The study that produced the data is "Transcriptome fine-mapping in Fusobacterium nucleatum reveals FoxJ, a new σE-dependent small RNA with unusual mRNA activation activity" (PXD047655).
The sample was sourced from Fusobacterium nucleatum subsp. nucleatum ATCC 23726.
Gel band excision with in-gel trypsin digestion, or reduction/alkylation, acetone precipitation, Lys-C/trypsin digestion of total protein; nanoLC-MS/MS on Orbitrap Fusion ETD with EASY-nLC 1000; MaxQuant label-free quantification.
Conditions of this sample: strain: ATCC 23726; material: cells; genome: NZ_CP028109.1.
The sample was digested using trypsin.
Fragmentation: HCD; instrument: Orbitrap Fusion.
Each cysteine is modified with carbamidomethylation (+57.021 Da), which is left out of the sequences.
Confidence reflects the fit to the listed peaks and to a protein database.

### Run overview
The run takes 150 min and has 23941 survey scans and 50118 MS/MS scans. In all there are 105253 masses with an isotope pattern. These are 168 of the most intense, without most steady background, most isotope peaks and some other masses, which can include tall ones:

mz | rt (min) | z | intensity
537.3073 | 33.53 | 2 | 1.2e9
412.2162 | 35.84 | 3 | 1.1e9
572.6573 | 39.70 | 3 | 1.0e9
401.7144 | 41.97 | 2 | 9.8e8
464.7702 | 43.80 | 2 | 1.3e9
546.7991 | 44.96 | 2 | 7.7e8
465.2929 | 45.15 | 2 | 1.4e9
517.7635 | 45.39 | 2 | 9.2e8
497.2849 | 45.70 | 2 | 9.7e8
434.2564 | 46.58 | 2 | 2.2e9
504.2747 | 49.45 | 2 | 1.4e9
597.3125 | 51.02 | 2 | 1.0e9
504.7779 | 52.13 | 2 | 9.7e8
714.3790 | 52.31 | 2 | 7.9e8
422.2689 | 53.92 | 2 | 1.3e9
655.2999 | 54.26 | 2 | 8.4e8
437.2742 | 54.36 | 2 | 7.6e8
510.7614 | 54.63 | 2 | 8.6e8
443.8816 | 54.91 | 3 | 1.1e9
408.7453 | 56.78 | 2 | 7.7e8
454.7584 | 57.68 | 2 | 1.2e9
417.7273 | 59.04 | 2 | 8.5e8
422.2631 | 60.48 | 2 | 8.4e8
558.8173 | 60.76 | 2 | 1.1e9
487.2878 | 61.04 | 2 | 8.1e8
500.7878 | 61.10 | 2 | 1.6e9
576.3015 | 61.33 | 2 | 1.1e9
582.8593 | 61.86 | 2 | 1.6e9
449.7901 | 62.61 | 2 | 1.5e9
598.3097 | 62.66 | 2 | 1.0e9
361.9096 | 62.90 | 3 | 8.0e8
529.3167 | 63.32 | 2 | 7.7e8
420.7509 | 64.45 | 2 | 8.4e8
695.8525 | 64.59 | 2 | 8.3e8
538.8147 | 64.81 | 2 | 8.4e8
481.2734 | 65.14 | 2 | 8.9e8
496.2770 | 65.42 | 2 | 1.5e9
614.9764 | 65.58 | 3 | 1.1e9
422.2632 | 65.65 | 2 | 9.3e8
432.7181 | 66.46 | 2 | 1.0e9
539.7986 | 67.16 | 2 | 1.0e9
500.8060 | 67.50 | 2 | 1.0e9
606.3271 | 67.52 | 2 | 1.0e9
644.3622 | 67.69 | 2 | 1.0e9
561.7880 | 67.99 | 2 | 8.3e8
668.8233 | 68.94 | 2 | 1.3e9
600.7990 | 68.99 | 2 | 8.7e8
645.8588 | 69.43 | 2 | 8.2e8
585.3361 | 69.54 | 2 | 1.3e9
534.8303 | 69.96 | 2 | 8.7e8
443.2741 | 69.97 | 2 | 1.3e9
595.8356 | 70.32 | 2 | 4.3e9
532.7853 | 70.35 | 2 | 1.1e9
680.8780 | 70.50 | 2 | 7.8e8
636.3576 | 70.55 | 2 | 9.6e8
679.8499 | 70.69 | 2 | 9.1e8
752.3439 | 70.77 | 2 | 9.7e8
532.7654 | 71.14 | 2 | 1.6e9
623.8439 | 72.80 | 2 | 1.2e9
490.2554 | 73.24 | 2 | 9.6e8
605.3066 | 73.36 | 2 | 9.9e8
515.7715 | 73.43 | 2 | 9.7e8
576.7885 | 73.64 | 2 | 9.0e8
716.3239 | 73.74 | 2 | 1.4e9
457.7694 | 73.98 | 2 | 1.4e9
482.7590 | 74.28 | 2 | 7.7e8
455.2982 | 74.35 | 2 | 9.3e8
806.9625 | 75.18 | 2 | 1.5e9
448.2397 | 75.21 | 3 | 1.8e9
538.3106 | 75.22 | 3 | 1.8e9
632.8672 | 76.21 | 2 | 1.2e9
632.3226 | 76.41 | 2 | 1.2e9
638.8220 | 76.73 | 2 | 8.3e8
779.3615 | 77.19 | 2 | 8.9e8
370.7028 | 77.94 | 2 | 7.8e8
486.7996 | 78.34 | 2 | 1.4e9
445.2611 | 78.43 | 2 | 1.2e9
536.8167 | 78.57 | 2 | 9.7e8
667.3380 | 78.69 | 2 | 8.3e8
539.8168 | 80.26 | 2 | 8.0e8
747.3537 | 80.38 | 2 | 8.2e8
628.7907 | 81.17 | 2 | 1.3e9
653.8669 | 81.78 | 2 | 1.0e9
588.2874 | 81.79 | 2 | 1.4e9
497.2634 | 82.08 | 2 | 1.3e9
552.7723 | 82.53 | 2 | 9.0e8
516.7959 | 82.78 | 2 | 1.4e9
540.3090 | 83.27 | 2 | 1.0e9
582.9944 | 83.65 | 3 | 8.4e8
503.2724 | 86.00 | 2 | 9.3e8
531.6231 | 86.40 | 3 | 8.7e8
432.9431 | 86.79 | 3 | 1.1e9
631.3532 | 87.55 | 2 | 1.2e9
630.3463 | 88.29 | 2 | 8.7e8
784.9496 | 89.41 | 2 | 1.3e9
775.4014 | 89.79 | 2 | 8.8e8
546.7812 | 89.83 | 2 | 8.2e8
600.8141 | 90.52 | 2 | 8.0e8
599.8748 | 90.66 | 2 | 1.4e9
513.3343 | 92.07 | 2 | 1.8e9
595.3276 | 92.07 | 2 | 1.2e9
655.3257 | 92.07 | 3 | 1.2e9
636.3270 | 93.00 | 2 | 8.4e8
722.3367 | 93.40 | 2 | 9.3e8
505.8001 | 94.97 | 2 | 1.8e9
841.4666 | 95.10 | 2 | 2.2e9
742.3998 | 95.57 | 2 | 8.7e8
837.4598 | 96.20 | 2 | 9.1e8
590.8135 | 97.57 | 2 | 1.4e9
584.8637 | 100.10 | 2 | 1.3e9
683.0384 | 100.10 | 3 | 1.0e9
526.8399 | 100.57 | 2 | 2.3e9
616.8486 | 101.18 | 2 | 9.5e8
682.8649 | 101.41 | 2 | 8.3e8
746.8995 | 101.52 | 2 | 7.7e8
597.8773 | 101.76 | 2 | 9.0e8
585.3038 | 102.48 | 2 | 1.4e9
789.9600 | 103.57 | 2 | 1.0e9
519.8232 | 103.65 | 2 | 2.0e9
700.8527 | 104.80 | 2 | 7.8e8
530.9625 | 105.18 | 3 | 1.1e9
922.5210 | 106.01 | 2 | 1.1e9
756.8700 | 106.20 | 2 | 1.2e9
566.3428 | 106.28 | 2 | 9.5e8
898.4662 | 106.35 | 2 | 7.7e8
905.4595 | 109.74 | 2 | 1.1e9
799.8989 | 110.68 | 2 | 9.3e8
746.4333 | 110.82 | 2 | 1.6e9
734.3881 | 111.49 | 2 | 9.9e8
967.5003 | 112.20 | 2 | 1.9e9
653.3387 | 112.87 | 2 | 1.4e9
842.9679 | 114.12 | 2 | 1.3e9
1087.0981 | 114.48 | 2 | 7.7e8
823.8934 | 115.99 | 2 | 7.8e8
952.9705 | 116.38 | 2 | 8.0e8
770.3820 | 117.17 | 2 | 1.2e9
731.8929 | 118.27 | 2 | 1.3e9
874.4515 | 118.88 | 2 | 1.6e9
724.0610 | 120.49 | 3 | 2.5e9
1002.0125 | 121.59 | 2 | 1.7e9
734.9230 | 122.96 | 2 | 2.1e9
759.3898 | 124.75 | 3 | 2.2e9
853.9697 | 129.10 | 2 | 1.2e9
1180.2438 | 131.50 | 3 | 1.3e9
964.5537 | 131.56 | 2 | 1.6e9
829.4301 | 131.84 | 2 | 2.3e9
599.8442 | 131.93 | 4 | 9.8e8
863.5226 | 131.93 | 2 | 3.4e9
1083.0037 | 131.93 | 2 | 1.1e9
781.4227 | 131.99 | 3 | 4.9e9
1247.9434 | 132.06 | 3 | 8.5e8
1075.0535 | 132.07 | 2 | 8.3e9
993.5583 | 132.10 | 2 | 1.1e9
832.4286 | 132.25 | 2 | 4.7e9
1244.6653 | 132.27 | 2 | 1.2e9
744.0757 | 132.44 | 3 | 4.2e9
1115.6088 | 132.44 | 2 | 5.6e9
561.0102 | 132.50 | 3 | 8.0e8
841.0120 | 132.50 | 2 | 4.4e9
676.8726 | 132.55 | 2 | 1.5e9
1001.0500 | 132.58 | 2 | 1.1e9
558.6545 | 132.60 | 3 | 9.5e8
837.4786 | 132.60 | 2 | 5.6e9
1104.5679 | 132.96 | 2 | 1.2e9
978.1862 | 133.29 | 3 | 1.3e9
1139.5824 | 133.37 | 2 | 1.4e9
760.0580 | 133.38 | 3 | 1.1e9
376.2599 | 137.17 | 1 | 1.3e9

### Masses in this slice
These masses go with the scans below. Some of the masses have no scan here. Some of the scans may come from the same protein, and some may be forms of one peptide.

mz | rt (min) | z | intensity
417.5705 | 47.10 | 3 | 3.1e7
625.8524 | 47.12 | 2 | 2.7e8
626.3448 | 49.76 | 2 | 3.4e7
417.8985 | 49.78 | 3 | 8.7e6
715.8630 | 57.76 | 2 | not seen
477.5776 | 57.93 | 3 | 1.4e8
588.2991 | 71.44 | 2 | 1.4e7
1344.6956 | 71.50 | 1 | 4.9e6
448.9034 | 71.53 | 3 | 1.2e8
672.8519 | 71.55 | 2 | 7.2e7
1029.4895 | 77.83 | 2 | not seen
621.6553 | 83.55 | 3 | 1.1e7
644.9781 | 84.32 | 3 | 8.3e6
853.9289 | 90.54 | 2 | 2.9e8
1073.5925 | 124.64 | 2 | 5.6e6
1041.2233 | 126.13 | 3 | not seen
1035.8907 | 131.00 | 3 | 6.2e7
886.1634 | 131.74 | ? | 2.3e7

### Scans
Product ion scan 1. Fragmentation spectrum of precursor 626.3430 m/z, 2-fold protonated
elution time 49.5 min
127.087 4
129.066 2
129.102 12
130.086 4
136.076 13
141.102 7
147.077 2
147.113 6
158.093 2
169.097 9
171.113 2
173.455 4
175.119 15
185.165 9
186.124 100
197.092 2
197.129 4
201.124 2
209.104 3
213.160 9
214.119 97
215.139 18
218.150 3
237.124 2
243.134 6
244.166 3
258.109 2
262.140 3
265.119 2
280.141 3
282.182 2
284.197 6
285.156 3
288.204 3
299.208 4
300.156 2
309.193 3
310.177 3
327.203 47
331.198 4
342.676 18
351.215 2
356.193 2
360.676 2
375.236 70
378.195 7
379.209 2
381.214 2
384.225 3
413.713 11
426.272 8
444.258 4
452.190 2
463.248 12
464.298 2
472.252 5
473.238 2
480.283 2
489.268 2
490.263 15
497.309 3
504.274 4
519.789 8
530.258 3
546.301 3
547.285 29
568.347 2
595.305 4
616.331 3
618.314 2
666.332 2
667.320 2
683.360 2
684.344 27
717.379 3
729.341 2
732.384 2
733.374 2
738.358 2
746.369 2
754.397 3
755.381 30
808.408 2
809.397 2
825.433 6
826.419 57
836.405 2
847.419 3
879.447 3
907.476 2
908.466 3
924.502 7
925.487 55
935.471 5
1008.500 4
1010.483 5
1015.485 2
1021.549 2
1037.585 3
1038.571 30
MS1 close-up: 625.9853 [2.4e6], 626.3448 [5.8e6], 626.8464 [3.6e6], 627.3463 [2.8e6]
What it could be:
1. NVIVAAHGN[Deamidated]SLR: 99%
From: 2,3-bisphosphoglycerate-dependent phosphoglycerate mutase (gpmA, Q8RFG9)
Fragment matches: 158.093 (y1-NH3) | 171.113 (VA internal) | 175.119 (y1) | 185.165 (VI-CO internal) | 186.124 (a2) | 197.092 (b2-NH3) | 201.124 (SL internal) | 209.104 (AH internal) | 213.160 (VI internal) | 214.119 (b2) | 280.141 (AAH internal) | 284.197 (IVA internal) | 288.204 (y2) | 299.208 (a3) | 309.193 (b3-H2O) | 310.177 (b3-NH3) | 327.203 (b3) | 342.676 (y6^2+) | 375.236 (y3) | 378.195 (y7^2+) | 379.209 (VAAH internal) | 413.713 (y8^2+) | 426.272 (b4) | 463.248 (y9^2+) | 472.252 (y4-H2O) | 473.238 (y4-NH3) | 480.283 (b5-NH3) | 490.263 (y4) | 497.309 (b5) | 519.789 (y10^2+) | 530.258 (y5-NH3) | 547.285 (y5) | 568.347 (b6) | 666.332 (y6-H2O) | 667.320 (y6-NH3) | 684.344 (y6) | 738.358 (y7-NH3) | 755.381 (y7) | 808.408 (y8-H2O) | 809.397 (y8-NH3) | 826.419 (y8) | 907.476 (y9-H2O) | 908.466 (y9-NH3) | 925.487 (y9) | 1021.549 (y10-NH3) | 1038.571 (y10)

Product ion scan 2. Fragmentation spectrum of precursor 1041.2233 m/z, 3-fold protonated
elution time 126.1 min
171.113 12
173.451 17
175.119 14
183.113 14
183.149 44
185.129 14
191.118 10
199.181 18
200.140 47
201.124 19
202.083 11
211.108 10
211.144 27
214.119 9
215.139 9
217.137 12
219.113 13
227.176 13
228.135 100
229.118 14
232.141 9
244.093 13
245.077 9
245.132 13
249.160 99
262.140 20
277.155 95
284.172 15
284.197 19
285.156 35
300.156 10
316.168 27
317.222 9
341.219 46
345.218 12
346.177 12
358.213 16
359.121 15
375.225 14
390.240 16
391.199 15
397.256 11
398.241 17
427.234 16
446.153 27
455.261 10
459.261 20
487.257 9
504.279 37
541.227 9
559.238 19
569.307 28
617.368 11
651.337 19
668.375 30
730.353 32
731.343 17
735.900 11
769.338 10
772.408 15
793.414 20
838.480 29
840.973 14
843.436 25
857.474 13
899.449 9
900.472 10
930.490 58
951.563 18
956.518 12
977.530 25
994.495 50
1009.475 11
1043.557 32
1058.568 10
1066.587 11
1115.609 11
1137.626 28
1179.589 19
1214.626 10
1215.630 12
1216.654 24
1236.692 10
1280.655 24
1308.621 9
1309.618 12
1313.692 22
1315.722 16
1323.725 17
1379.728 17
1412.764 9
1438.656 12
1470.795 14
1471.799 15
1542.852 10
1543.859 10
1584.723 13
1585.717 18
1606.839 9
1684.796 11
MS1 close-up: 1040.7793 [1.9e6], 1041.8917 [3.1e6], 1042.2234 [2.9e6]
What it could be:
1. YLLNISNEDILNLNLVTGKPM[Oxidation]VFEIDK: 90%
From: 2,3-bisphosphoglycerate-dependent phosphoglycerate mutase (gpmA, Q8RFG9)
Fragment matches: 249.160 (a2) | 262.140 (y2) | 277.155 (b2) | 341.219 (LLN internal) | 359.121 (NED internal) | 375.225 (y3) | 390.240 (b3) | 446.153 (SNED internal) | 455.261 (LNLN internal) | 487.257 (b4-NH3) | 504.279 (b4) | 617.368 (b5) | 651.337 (y5) | 930.490 (y8-CH4SO) | 994.495 (y8) | 1115.609 (y10-CH4SO) | 1216.654 (y11-CH4SO) | 1280.655 (y11) | 1315.722 (y12-CH4SO) | 1379.728 (y12) | 1470.795 (y26-H2O^2+) | 1542.852 (y14-CH4SO) | 1543.859 (y14-CH4SO isotope) | 1606.839 (y14)

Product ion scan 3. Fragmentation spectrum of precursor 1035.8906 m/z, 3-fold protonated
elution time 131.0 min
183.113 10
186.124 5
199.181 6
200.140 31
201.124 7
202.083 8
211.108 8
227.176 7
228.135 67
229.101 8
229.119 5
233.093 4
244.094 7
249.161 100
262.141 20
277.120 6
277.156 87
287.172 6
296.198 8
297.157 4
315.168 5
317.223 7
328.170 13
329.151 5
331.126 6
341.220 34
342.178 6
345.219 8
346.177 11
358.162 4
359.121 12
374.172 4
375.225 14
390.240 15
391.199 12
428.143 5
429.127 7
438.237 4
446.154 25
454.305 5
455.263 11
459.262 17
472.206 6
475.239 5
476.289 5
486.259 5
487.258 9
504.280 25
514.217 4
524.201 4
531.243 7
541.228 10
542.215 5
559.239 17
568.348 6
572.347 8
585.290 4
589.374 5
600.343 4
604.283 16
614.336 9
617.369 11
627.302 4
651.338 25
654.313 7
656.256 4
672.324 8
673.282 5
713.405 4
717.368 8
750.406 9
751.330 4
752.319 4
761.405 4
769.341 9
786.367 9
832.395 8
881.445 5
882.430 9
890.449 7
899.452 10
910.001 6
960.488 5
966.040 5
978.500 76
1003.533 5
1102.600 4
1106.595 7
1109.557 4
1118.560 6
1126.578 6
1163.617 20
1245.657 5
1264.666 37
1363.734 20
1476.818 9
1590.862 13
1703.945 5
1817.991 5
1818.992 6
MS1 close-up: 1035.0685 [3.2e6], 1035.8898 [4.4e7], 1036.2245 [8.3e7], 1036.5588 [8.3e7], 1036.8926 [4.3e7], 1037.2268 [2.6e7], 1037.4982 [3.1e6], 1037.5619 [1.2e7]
Compared with scan 2, this peptide measures about 16.00 Da lighter. Recurring here: scan 2's b2, b3, b4, b5, y2, y3 and y5. Moved by the same mass: that scan's y8 to 978.500, y11 to 1264.666, y12 to 1363.734, y14 to 1590.862.
What it could be:
1. YLLNISNEDILNLNLVTGKPMVFEIDK: 99%
From: 2,3-bisphosphoglycerate-dependent phosphoglycerate mutase (gpmA, Q8RFG9)
Fragment matches: 183.113 (IS-H2O internal) | 186.124 (GK internal) | 199.181 (LL-CO internal) | 200.140 (LN-CO internal) | 201.124 (IS internal) | 202.083 (SN internal) | 227.176 (LL internal) | 228.135 (LN internal) | 229.101 (PM internal) | 229.119 (DI internal) | 244.094 (NE internal) | 249.161 (a2) | 262.141 (y2) | 277.120 (FE internal) | 277.156 (b2) | 287.172 (TGK internal) | 297.157 (NIS-H2O internal) | 315.168 (NIS internal) | 328.170 (PMV internal) | 331.126 (SNE internal) | 341.220 (LLN internal) | 342.178 (NLN internal) | 358.162 (EDI internal) | 359.121 (NED internal) | 375.225 (y3) | 390.240 (b3) | 446.154 (SNED internal) | 454.305 (LLNI internal) | 455.263 (LNLN internal) | 472.206 (NEDI internal) | 475.239 (PMVF internal) | 476.289 (a4) | 486.259 (y4-H2O) | 487.258 (b4-NH3) | 504.280 (b4) | 589.374 (a5) | 600.343 (b5-NH3) | 604.283 (PMVFE internal) | 617.369 (b5) | 651.338 (y5) | 717.368 (PMVFEI internal) | 750.406 (y6) | 881.445 (y7) | 960.488 (y8-H2O) | 966.040 (y17^2+) | 978.500 (y8) | 1106.595 (y9) | 1163.617 (y10) | 1264.666 (y11) | 1363.734 (y12) | 1476.818 (y13) | 1590.862 (y14) | 1703.945 (y15) | 1817.991 (y16) | 1818.992 (y16 isotope)

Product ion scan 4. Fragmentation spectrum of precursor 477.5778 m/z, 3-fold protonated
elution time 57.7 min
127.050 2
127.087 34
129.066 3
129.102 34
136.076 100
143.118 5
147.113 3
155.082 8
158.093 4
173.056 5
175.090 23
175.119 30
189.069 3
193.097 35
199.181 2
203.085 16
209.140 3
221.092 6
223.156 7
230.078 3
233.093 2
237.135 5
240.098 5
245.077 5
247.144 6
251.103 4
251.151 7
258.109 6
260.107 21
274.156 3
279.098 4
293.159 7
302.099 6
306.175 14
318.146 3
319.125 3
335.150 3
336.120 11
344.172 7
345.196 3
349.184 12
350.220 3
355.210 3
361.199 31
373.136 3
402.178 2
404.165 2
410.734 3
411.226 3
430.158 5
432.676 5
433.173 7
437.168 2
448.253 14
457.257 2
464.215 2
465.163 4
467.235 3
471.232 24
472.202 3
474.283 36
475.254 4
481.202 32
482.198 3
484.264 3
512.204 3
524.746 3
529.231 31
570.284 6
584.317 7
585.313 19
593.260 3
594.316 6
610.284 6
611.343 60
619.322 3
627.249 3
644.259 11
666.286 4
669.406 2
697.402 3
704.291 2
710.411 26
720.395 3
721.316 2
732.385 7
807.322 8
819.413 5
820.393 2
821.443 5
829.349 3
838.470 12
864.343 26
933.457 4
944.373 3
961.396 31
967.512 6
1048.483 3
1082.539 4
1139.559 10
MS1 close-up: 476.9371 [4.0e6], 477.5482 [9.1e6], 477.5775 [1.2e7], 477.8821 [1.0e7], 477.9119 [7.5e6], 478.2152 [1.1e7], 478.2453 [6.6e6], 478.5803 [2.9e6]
What it could be:
1. KYGDEQVHIWR: 99%
From: 2,3-bisphosphoglycerate-dependent phosphoglycerate mutase (gpmA, Q8RFG9)
Fragment matches: 136.076 (imm Y) | 158.093 (y1-NH3) | 173.056 (GD internal) | 175.119 (y1) | 209.140 (VH-CO internal) | 223.156 (HI-CO internal) | 237.135 (VH internal) | 240.098 (EQ-H2O internal) | 245.077 (DE internal) | 251.151 (HI internal) | 258.109 (EQ internal) | 274.156 (b2-H2O) | 302.099 (GDE internal) | 306.175 (y4^2+) | 336.120 (YGD internal) | 344.172 (y2-NH3) | 349.184 (b3) | 350.220 (VHI internal) | 361.199 (y2) | 373.136 (DEQ internal) | 411.226 (y6-NH3^2+) | 430.158 (GDEQ internal) | 457.257 (y3-NH3) | 464.215 (b4) | 465.163 (YGDE internal) | 472.202 (DEQV internal) | 474.283 (y3) | 475.254 (y7-H2O^2+) | 484.264 (y7^2+) | 570.284 (y9^2+) | 593.260 (b5) | 594.316 (y4-NH3) | 611.343 (y4) | 704.291 (b6-NH3) | 710.411 (y5) | 721.316 (b6) | 820.393 (b7) | 821.443 (y6-NH3) | 838.470 (y6) | 967.512 (y7) | 1082.539 (y8) | 1139.559 (y9)
Likely also present: GYYDNSFHVSSR (3+), giving 221.092 (b2) | 448.253 (y4) | 585.313 (y5) | 732.385 (y6) | 819.413 (y7) | 933.457 (y8) | 1048.483 (y9)

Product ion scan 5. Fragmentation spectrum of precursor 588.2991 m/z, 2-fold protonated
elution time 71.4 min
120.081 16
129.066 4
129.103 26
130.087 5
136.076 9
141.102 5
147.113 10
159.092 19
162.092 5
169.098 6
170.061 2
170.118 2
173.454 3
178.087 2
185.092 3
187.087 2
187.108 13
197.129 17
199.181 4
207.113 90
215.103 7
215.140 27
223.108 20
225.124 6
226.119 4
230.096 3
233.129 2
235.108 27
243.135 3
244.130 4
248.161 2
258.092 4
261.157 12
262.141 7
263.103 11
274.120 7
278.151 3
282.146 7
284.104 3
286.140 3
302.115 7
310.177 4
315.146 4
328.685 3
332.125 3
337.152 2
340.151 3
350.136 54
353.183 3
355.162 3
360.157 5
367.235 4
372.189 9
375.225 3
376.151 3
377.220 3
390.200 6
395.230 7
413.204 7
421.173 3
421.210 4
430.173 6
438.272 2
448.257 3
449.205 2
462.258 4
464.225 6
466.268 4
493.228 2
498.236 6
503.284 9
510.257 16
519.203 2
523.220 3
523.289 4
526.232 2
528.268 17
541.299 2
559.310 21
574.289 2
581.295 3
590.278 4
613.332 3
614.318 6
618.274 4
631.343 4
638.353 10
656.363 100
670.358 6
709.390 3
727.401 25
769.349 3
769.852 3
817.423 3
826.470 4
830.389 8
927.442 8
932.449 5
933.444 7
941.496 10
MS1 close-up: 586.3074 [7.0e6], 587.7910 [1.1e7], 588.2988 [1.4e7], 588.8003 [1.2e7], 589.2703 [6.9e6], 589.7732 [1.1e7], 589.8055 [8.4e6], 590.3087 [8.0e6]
What it could be:
1. SFDVAPPSIDK: 99%
From: 2,3-bisphosphoglycerate-dependent phosphoglycerate mutase (gpmA, Q8RFG9)
Fragment matches: 120.081 (imm F) | 129.103 (y1-H2O) | 130.087 (y1-NH3) | 141.102 (AP-CO internal) | 147.113 (y1) | 169.098 (AP internal) | 185.092 (PS internal) | 187.108 (DV-CO internal) | 207.113 (a2) | 215.103 (DV internal) | 235.108 (b2) | 244.130 (y2-H2O) | 262.141 (y2) | 263.103 (FD internal) | 282.146 (PPS internal) | 286.140 (DVA internal) | 328.685 (y6^2+) | 332.125 (b3-H2O) | 350.136 (b3) | 353.183 (APPS internal) | 375.225 (y3) | 395.230 (PPSI internal) | 413.204 (PSID internal) | 421.210 (a4) | 449.205 (b4) | 462.258 (y4) | 510.257 (PPSID internal) | 541.299 (y5-H2O) | 559.310 (y5) | 638.353 (y6-H2O) | 656.363 (y6) | 709.390 (y7-H2O) | 727.401 (y7) | 826.470 (y8) | 941.496 (y9)
Likely also present: SYPCFGGVYK (2+), giving 310.177 (y2) | 466.268 (y4) | 523.289 (y5) | 670.358 (y6) | 830.389 (y7) | 927.442 (y8)

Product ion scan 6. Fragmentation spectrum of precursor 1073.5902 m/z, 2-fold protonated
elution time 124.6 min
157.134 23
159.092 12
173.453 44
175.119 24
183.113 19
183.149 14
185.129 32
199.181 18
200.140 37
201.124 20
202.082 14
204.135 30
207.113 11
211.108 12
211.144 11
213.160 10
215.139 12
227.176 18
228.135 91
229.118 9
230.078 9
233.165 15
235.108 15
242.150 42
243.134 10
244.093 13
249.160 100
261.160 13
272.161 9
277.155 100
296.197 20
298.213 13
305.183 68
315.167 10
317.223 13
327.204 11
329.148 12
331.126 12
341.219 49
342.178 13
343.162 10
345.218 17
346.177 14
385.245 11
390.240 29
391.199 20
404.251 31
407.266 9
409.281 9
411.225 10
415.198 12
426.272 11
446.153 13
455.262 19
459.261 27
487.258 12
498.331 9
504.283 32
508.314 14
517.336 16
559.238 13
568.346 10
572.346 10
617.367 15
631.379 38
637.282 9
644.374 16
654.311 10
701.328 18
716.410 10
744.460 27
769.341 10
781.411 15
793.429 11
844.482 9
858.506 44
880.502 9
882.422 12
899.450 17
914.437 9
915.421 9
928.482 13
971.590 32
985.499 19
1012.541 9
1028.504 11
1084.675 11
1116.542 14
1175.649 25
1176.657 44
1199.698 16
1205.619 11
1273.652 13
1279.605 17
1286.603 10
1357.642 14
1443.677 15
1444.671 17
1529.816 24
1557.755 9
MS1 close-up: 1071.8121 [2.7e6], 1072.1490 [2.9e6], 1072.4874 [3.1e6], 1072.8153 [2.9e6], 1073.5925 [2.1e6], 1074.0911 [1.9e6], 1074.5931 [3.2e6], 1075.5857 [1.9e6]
Relative to scan 3, the neutral mass is about 959.48 Da lighter. Recurring here: scan 3's b2, b3, b4 and b5. Moved by the same mass: that scan's y10 to 204.135 (y2 here), y11 to 305.183 (y3 here), y12 to 404.251 (y4 here), y13 to 517.336 (y5 here), y14 to 631.379 (y6 here).
What it could be:
1. YLLNISNEDILNLNLVTGK: 99%
From: 2,3-bisphosphoglycerate-dependent phosphoglycerate mutase (gpmA, Q8RFG9)
Fragment matches: 204.135 (y2) | 249.160 (a2) | 277.155 (b2) | 305.183 (y3) | 315.167 (NIS internal) | 327.204 (NLV internal) | 331.126 (SNE internal) | 341.219 (LLN internal) | 342.178 (NLN internal) | 390.240 (b3) | 404.251 (y4) | 446.153 (SNED internal) | 455.262 (LNLN internal) | 487.258 (b4-NH3) | 504.283 (b4) | 517.336 (y5) | 617.367 (b5) | 631.379 (y6) | 744.460 (y7) | 858.506 (y8) | 971.590 (y9) | 1084.675 (y10) | 1199.698 (y11) | 1529.816 (y14)

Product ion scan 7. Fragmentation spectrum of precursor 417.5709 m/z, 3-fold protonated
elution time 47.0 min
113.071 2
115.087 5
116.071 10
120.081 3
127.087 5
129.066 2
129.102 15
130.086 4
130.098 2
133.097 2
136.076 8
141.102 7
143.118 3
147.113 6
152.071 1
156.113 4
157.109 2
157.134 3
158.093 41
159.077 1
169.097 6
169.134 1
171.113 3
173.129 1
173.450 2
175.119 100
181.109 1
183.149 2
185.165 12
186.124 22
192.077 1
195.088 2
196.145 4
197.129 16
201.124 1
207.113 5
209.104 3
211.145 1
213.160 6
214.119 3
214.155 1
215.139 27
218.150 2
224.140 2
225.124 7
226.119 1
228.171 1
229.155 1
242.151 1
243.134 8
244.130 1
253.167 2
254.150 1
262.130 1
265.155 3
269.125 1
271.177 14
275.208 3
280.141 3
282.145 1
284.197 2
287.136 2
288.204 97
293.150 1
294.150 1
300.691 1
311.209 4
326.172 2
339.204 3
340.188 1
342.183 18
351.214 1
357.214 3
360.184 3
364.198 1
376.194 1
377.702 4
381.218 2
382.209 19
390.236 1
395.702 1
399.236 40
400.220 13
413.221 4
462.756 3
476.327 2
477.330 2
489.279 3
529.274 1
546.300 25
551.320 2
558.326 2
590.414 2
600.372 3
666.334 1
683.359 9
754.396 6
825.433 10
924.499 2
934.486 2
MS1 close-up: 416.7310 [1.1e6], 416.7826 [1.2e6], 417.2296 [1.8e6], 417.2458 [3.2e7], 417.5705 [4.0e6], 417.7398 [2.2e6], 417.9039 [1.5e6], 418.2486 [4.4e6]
Against scan 1, this peptide measures about 0.98 Da lighter. Shared peaks include that scan's b2, y1 and y2. Moved by the same mass, divided by the ion's charge: that scan's y4 to 489.279, y5 to 546.300, y6 to 683.359, y6^2+ to 342.183, y7 to 754.396.
What it could be:
1. NVIVAAHGNSLR: 99%
From: 2,3-bisphosphoglycerate-dependent phosphoglycerate mutase (gpmA, Q8RFG9)
Fragment matches: 143.118 (VA-CO internal) | 157.109 (y1-H2O) | 158.093 (y1-NH3) | 171.113 (VA internal) | 173.129 (SL-CO internal) | 175.119 (y1) | 181.109 (AH-CO internal) | 185.165 (VI-CO internal) | 186.124 (a2) | 195.088 (HG internal) | 201.124 (SL internal) | 209.104 (AH internal) | 213.160 (VI internal) | 214.119 (b2) | 242.151 (VAA internal) | 271.177 (y2-NH3) | 280.141 (AAH internal) | 284.197 (IVA internal) | 288.204 (y2) | 342.183 (y6^2+) | 377.702 (y7^2+) | 413.221 (y8^2+) | 462.756 (y9^2+) | 489.279 (y4) | 529.274 (y5-NH3) | 546.300 (y5) | 551.320 (b6-NH3) | 666.334 (y6-NH3) | 683.359 (y6) | 754.396 (y7) | 825.433 (y8) | 924.499 (y9)

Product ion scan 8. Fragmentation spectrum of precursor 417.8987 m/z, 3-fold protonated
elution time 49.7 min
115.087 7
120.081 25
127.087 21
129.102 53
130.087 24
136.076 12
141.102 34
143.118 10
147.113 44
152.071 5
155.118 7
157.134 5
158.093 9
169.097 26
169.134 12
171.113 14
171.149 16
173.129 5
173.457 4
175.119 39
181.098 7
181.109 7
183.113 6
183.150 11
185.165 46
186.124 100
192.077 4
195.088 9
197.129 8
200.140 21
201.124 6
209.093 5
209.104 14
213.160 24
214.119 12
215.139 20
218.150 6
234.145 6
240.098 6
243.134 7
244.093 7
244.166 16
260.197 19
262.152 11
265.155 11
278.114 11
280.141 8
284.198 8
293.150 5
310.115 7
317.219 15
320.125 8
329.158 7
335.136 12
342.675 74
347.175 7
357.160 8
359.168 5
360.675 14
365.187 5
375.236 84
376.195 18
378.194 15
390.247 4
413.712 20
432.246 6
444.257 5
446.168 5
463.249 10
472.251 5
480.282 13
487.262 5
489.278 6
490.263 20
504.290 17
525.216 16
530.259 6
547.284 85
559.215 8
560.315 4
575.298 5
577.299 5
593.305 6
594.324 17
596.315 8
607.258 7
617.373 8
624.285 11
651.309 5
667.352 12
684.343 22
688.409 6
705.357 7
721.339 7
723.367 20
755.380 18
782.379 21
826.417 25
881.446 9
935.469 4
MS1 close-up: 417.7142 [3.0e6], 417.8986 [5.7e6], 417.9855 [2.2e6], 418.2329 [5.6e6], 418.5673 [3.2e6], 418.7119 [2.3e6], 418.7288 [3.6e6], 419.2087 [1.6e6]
Same neutral mass as scan 1, in a different charge state and at about the same time. Shared peaks include scan 1's y5, y6, y6^2+, y7, y7^2+, y8, y8^2+ and y9^2+.
What it could be:
1. NVIVAAHGN[Deamidated]SLR: 98%
From: 2,3-bisphosphoglycerate-dependent phosphoglycerate mutase (gpmA, Q8RFG9)
Fragment matches: 158.093 (y1-NH3) | 175.119 (y1) | 186.124 (a2) | 214.119 (b2) | 280.141 (AAH internal) | 284.198 (IVA internal) | 310.115 (HGN[Deamidated] internal) | 342.675 (y6^2+) | 375.236 (y3) | 378.194 (y7^2+) | 413.712 (y8^2+) | 463.249 (y9^2+) | 472.251 (y4-H2O) | 480.282 (b5-NH3) | 490.263 (y4) | 530.259 (y5-NH3) | 547.284 (y5) | 560.315 (y11-H2O^2+) | 684.343 (y6) | 755.380 (y7) | 826.417 (y8)

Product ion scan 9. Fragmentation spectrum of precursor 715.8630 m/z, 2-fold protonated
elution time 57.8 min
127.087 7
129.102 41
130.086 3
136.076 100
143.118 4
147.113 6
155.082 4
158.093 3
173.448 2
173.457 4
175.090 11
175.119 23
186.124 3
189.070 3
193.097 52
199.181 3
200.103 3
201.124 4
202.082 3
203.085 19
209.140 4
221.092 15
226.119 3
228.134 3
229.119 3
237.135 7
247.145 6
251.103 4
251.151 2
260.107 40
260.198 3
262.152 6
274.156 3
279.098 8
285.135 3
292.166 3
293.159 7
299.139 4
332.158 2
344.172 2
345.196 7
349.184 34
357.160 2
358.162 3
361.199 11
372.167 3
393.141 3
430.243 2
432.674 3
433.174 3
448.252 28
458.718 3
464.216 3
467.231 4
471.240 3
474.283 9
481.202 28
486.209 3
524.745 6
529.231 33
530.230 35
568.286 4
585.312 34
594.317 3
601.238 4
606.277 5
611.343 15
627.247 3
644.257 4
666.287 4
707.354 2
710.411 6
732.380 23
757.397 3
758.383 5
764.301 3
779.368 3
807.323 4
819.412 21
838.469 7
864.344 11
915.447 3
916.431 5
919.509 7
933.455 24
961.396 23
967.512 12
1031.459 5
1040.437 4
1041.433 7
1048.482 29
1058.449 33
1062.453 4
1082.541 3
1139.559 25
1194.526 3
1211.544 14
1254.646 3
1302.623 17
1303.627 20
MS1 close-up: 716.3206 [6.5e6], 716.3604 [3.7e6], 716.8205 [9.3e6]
Same neutral mass as scan 4, at another charge and at about the same time. The peaks in common include scan 4's y2, y3, y4, y5, y6, y7, y8 and y9.
What it could be:
1. KYGDEQVHIWR: 99%
From: 2,3-bisphosphoglycerate-dependent phosphoglycerate mutase (gpmA, Q8RFG9)
Fragment matches: 136.076 (imm Y) | 158.093 (y1-NH3) | 175.119 (y1) | 274.156 (b2-H2O) | 292.166 (b2) | 332.158 (b3-NH3) | 344.172 (y2-NH3) | 349.184 (b3) | 361.199 (y2) | 464.216 (b4) | 474.283 (y3) | 594.317 (y4-NH3) | 611.343 (y4) | 707.354 (precursor-NH3^2+) | 710.411 (y5) | 838.469 (y6) | 967.512 (y7) | 1082.541 (y8) | 1139.559 (y9) | 1302.623 (y10) | 1303.627 (y10 isotope)
Likely also present: GYYDNSFHVSSR (2+), giving 221.092 (b2) | 262.152 (y2) | 448.252 (y4) | 585.312 (y5) | 732.380 (y6) | 819.412 (y7) | 933.455 (y8) | 1048.482 (y9) | 1211.544 (y10)

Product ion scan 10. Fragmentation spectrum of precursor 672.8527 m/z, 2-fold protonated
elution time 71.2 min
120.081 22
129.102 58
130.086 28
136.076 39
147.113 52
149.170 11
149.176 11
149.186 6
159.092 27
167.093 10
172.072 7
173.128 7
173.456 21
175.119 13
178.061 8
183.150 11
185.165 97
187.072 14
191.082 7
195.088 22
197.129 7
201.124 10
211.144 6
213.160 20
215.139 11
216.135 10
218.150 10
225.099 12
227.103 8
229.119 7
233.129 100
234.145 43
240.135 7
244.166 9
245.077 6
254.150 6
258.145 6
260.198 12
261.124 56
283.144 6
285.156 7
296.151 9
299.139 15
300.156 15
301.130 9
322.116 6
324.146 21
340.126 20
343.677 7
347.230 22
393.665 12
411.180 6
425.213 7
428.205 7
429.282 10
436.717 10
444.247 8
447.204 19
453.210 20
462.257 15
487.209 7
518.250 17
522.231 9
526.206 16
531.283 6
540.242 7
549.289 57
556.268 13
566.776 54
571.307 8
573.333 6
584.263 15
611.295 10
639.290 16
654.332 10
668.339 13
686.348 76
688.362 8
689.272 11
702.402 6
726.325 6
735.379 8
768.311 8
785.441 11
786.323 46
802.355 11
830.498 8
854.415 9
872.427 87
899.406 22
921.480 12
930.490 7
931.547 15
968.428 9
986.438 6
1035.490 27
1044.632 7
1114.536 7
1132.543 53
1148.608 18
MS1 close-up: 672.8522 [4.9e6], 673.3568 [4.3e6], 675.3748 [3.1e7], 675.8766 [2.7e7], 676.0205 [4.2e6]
What it could be:
1. VLPYWHSDISK: 99%
From: 2,3-bisphosphoglycerate-dependent phosphoglycerate mutase (gpmA, Q8RFG9)
Fragment matches: 129.102 (y1-H2O) | 130.086 (y1-NH3) | 136.076 (imm Y) | 147.113 (y1) | 159.092 (imm W) | 173.128 (IS-CO internal) | 183.150 (LP-CO internal) | 185.165 (a2) | 201.124 (IS internal) | 211.144 (LP internal) | 213.160 (b2) | 216.135 (y2-H2O) | 225.099 (HS internal) | 229.119 (DI internal) | 233.129 (PY-CO internal) | 234.145 (y2) | 261.124 (PY internal) | 296.151 (WH-CO internal) | 322.116 (HSD-H2O internal) | 324.146 (WH internal) | 340.126 (HSD internal) | 343.677 (y6^2+) | 347.230 (y3) | 411.180 (WHS internal) | 428.205 (y7-NH3^2+) | 436.717 (y7^2+) | 444.247 (y4-H2O) | 447.204 (PYW internal) | 453.210 (HSDI internal) | 462.257 (y4) | 487.209 (YWH internal) | 518.250 (y8^2+) | 526.206 (WHSD internal) | 531.283 (y5-H2O) | 549.289 (y5) | 566.776 (y9^2+) | 584.263 (PYWH internal) | 668.339 (y6-H2O) | 686.348 (y6) | 786.323 (PYWHSD internal) | 854.415 (y7-H2O) | 872.427 (y7) | 1035.490 (y8) | 1114.536 (y9-H2O) | 1132.543 (y9)

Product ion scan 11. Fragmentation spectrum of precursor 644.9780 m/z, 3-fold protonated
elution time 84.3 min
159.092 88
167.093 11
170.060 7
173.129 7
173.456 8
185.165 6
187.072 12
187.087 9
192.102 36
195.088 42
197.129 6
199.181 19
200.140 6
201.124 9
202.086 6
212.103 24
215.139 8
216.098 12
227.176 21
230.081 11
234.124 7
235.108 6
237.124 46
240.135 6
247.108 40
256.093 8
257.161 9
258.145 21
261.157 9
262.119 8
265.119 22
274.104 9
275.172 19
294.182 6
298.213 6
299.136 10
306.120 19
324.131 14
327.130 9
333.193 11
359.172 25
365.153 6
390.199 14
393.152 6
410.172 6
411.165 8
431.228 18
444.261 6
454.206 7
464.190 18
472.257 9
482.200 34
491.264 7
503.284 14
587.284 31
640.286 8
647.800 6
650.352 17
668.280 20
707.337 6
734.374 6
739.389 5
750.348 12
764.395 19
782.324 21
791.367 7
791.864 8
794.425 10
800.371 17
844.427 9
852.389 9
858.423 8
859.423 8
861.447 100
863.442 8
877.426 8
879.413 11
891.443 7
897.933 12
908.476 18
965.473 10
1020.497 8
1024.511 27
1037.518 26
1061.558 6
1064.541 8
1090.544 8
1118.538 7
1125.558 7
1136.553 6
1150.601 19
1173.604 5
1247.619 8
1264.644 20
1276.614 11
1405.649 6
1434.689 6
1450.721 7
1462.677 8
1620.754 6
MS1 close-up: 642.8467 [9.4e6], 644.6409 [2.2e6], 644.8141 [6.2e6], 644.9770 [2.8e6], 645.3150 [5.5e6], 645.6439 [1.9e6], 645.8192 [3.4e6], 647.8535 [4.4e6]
What it could be:
1. HGESAWNLENRFTGWK selected as M+1: 99%
From: 2,3-bisphosphoglycerate-dependent phosphoglycerate mutase (gpmA, Q8RFG9)
Fragment matches: 159.092 (imm W) | 167.093 (a2) | 195.088 (b2) | 256.093 (GES-H2O internal) | 274.104 (GES internal) | 306.120 (b3-H2O) | 324.131 (b3) | 333.193 (y2) | 393.152 (b4-H2O) | 411.165 (b4) | 454.206 (a5) | 464.190 (b5-H2O) | 482.200 (b5) | 491.264 (y4) | 640.286 (a6) | 647.800 (b11^2+) | 668.280 (b6) | 782.324 (b7) | 791.367 (b14-H2O^2+) | 791.864 (b14-NH3^2+) | 794.425 (y6) | 800.371 (b14^2+) | 891.443 (y7-NH3) | 897.933 (y15^2+) | 908.476 (y7) | 1020.497 (y8-NH3) | 1037.518 (y8) | 1150.601 (y9) | 1247.619 (y10-NH3) | 1264.644 (y10) | 1450.721 (y11)

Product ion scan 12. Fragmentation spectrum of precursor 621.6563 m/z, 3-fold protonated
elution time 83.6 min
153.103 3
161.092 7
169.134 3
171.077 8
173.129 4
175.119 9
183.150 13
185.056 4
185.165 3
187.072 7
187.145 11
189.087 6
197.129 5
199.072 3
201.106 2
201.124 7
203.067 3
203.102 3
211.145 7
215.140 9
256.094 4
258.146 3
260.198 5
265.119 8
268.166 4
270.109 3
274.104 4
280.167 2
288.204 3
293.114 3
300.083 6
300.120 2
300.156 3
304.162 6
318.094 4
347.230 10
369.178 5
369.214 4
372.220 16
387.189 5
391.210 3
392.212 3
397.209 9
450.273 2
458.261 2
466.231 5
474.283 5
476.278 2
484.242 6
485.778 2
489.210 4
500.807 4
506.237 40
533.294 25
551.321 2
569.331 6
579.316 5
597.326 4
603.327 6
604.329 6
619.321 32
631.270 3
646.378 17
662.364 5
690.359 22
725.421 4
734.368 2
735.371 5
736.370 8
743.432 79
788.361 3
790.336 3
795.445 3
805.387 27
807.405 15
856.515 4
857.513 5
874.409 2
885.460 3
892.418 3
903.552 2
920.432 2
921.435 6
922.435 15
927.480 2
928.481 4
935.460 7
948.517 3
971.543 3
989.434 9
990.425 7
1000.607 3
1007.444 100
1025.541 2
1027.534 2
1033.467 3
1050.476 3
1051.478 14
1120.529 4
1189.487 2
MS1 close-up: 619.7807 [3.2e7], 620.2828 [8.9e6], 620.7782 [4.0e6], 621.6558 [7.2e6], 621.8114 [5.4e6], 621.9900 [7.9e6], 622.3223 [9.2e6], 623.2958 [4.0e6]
What it could be:
1. RYADLADSDIPLGESLK: 99%
From: 2,3-bisphosphoglycerate-dependent phosphoglycerate mutase (gpmA, Q8RFG9)
Fragment matches: 173.129 (SL-CO internal) | 183.150 (IP-CO internal) | 185.056 (DS-H2O internal) | 187.072 (AD internal) | 201.124 (SL internal) | 203.067 (DS internal) | 211.145 (IP internal) | 256.094 (ADS-H2O internal) | 258.146 (y5-H2O^2+) | 260.198 (y2) | 268.166 (PLG internal) | 274.104 (ADS internal) | 300.083 (DSD-H2O internal) | 300.156 (ADL internal) | 318.094 (DSD internal) | 347.230 (y3) | 372.220 (y7^2+) | 387.189 (LADS internal) | 391.210 (b3) | 397.209 (PLGE internal) | 458.261 (y4-H2O) | 484.242 (PLGES internal) | 489.210 (b4-NH3) | 506.237 (b4) | 533.294 (y5) | 597.326 (PLGESL internal) | 619.321 (b5) | 646.378 (y6) | 662.364 (a6) | 690.359 (b6) | 725.421 (y7-H2O) | 743.432 (y7) | 788.361 (b7-NH3) | 805.387 (b7) | 856.515 (y8) | 874.409 (b8-H2O) | 892.418 (b8) | 971.543 (y9) | 989.434 (b9-H2O) | 990.425 (b9-NH3) | 1007.444 (b9) | 1120.529 (b10)

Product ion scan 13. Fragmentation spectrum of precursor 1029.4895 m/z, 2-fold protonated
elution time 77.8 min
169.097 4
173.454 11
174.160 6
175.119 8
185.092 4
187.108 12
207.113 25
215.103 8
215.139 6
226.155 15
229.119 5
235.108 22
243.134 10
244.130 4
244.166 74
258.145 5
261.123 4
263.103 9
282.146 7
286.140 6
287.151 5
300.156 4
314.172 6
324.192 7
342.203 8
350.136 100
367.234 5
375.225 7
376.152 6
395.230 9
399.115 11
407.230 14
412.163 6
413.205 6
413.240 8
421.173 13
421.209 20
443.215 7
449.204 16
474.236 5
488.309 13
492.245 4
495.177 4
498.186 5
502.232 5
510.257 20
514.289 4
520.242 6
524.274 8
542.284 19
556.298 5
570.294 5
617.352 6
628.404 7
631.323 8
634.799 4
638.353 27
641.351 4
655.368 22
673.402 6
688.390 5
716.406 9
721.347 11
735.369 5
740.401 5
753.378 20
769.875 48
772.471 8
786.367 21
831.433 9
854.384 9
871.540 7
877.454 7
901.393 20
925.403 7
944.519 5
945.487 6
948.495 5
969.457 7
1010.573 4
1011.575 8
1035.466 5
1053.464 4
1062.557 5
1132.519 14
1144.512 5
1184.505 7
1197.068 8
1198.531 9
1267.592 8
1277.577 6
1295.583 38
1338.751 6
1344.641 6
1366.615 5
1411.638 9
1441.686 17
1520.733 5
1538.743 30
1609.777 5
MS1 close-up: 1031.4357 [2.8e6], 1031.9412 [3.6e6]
Against scan 5, the neutral mass is about 882.38 Da heavier. Shared peaks include that scan's b2, b3 and b4. Moved by the same mass, divided by the ion's charge: scan 5's y2 to 1144.512 (y9 here), y4 to 1344.641 (y11 here), y5 to 1441.686 (y12 here), y6 to 1538.743 (y13 here), y6^2+ to 769.875 (y13^2+ here).
What it could be:
1. SFDVAPPSIDKN[Deamidated]SEYYPK: 98%
From: 2,3-bisphosphoglycerate-dependent phosphoglycerate mutase (gpmA, Q8RFG9)
Fragment matches: 207.113 (a2) | 226.155 (y2-H2O) | 235.108 (b2) | 244.166 (y2) | 282.146 (PPS internal) | 286.140 (DVA internal) | 350.136 (b3) | 395.230 (PPSI internal) | 407.230 (y3) | 413.205 (PSID internal) | 421.209 (a4) | 449.204 (b4) | 492.245 (a5) | 495.177 (N[Deamidated]SEY internal) | 502.232 (b5-H2O) | 510.257 (PPSID internal) | 520.242 (b5) | 570.294 (y4) | 638.353 (PPSIDK internal) | 721.347 (y12^2+) | 769.875 (y13^2+) | 786.367 (y6) | 901.393 (y7) | 1144.512 (y9) | 1344.641 (y11) | 1441.686 (y12) | 1520.733 (y13-H2O) | 1538.743 (y13) | 1609.777 (y14)

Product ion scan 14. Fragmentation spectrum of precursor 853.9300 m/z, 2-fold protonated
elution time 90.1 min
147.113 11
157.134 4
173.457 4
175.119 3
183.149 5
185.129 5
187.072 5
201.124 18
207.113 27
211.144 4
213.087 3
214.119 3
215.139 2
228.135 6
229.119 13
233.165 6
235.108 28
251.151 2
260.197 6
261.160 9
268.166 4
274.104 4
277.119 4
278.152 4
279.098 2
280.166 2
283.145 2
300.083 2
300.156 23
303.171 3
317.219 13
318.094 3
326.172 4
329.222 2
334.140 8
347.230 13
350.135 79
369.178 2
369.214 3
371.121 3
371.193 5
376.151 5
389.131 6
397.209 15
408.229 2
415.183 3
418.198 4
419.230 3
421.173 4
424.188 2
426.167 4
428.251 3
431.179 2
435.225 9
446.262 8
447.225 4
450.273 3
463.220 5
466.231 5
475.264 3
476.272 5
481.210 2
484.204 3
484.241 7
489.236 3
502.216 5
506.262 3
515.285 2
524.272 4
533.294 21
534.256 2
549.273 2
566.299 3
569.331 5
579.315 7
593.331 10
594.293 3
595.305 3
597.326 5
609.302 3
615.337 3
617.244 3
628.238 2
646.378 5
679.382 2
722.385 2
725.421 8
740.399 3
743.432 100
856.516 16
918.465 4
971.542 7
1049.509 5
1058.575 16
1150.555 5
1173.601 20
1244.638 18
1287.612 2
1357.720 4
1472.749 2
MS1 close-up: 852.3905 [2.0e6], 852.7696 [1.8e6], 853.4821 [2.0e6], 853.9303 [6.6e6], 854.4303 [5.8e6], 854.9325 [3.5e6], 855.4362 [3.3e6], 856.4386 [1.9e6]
Relative to scan 12, this peptide measures about 156.10 Da lighter. Recurring here: that scan's y2, y3, y5, y6, y7, y8 and y9. Shifted by that mass: scan 12's b3 to 235.108 (b2 here), b4 to 350.135 (b3 here), b5 to 463.220 (b4 here), b6 to 534.256 (b5 here).
What it could be:
1. YADLADSDIPLGESLK: 99%
From: 2,3-bisphosphoglycerate-dependent phosphoglycerate mutase (gpmA, Q8RFG9)
Fragment matches: 147.113 (y1) | 157.134 (LA-CO internal) | 183.149 (IP-CO internal) | 185.129 (LA internal) | 187.072 (AD internal) | 201.124 (SL internal) | 207.113 (a2) | 211.144 (IP internal) | 229.119 (DL internal) | 235.108 (b2) | 260.197 (y2) | 268.166 (PLG internal) | 274.104 (ADS internal) | 300.083 (DSD-H2O internal) | 300.156 (ADL internal) | 318.094 (DSD internal) | 326.172 (DIP internal) | 329.222 (y3-H2O) | 347.230 (y3) | 350.135 (b3) | 371.193 (ADLA internal) | 389.131 (ADSD internal) | 397.209 (PLGE internal) | 415.183 (DLAD internal) | 431.179 (DSDI internal) | 435.225 (a4) | 463.220 (b4) | 476.272 (y4) | 484.241 (PLGES internal) | 506.262 (a5) | 515.285 (y5-H2O) | 533.294 (y5) | 534.256 (b5) | 597.326 (PLGESL internal) | 646.378 (y6) | 725.421 (y7-H2O) | 743.432 (y7) | 856.516 (y8) | 971.542 (y9) | 1058.575 (y10) | 1173.601 (y11) | 1244.638 (y12) | 1357.720 (y13) | 1472.749 (y14)

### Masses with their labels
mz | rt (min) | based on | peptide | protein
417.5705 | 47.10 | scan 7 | NVIVAAHGNSLR | gpmA
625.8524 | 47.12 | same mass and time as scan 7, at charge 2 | NVIVAAHGNSLR | gpmA
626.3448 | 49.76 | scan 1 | NVIVAAHGN[Deamidated]SLR | gpmA
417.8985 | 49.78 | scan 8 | NVIVAAHGN[Deamidated]SLR | gpmA
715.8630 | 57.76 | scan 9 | KYGDEQVHIWR | gpmA
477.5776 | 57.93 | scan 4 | KYGDEQVHIWR | gpmA
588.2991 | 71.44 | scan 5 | SFDVAPPSIDK | gpmA
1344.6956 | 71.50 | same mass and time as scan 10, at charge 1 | VLPYWHSDISK | gpmA
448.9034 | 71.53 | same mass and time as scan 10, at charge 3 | VLPYWHSDISK | gpmA
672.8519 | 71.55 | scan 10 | VLPYWHSDISK | gpmA
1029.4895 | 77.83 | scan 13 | SFDVAPPSIDKN[Deamidated]SEYYPK | gpmA
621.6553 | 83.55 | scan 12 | RYADLADSDIPLGESLK | gpmA
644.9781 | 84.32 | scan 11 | HGESAWNLENRFTGWK selected as M+1 | gpmA
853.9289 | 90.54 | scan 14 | YADLADSDIPLGESLK | gpmA
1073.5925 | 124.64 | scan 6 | YLLNISNEDILNLNLVTGK | gpmA
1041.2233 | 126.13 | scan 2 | YLLNISNEDILNLNLVTGKPM[Oxidation]VFEIDK | gpmA
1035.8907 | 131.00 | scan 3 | YLLNISNEDILNLNLVTGKPMVFEIDK | gpmA
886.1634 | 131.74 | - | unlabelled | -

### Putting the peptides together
- Scans 1, 2, 3, 4, 5, 6, 7, 8, 9, 10, 11, 12, 13 and 14: 10 peptides of 2,3-bisphosphoglycerate-dependent phosphoglycerate mutase (gpmA, Q8RFG9). These scans cover residues 8-23, 103-113, 115-132, 136-152, 158-168, 175-186 and 191-217 of its 228 residues.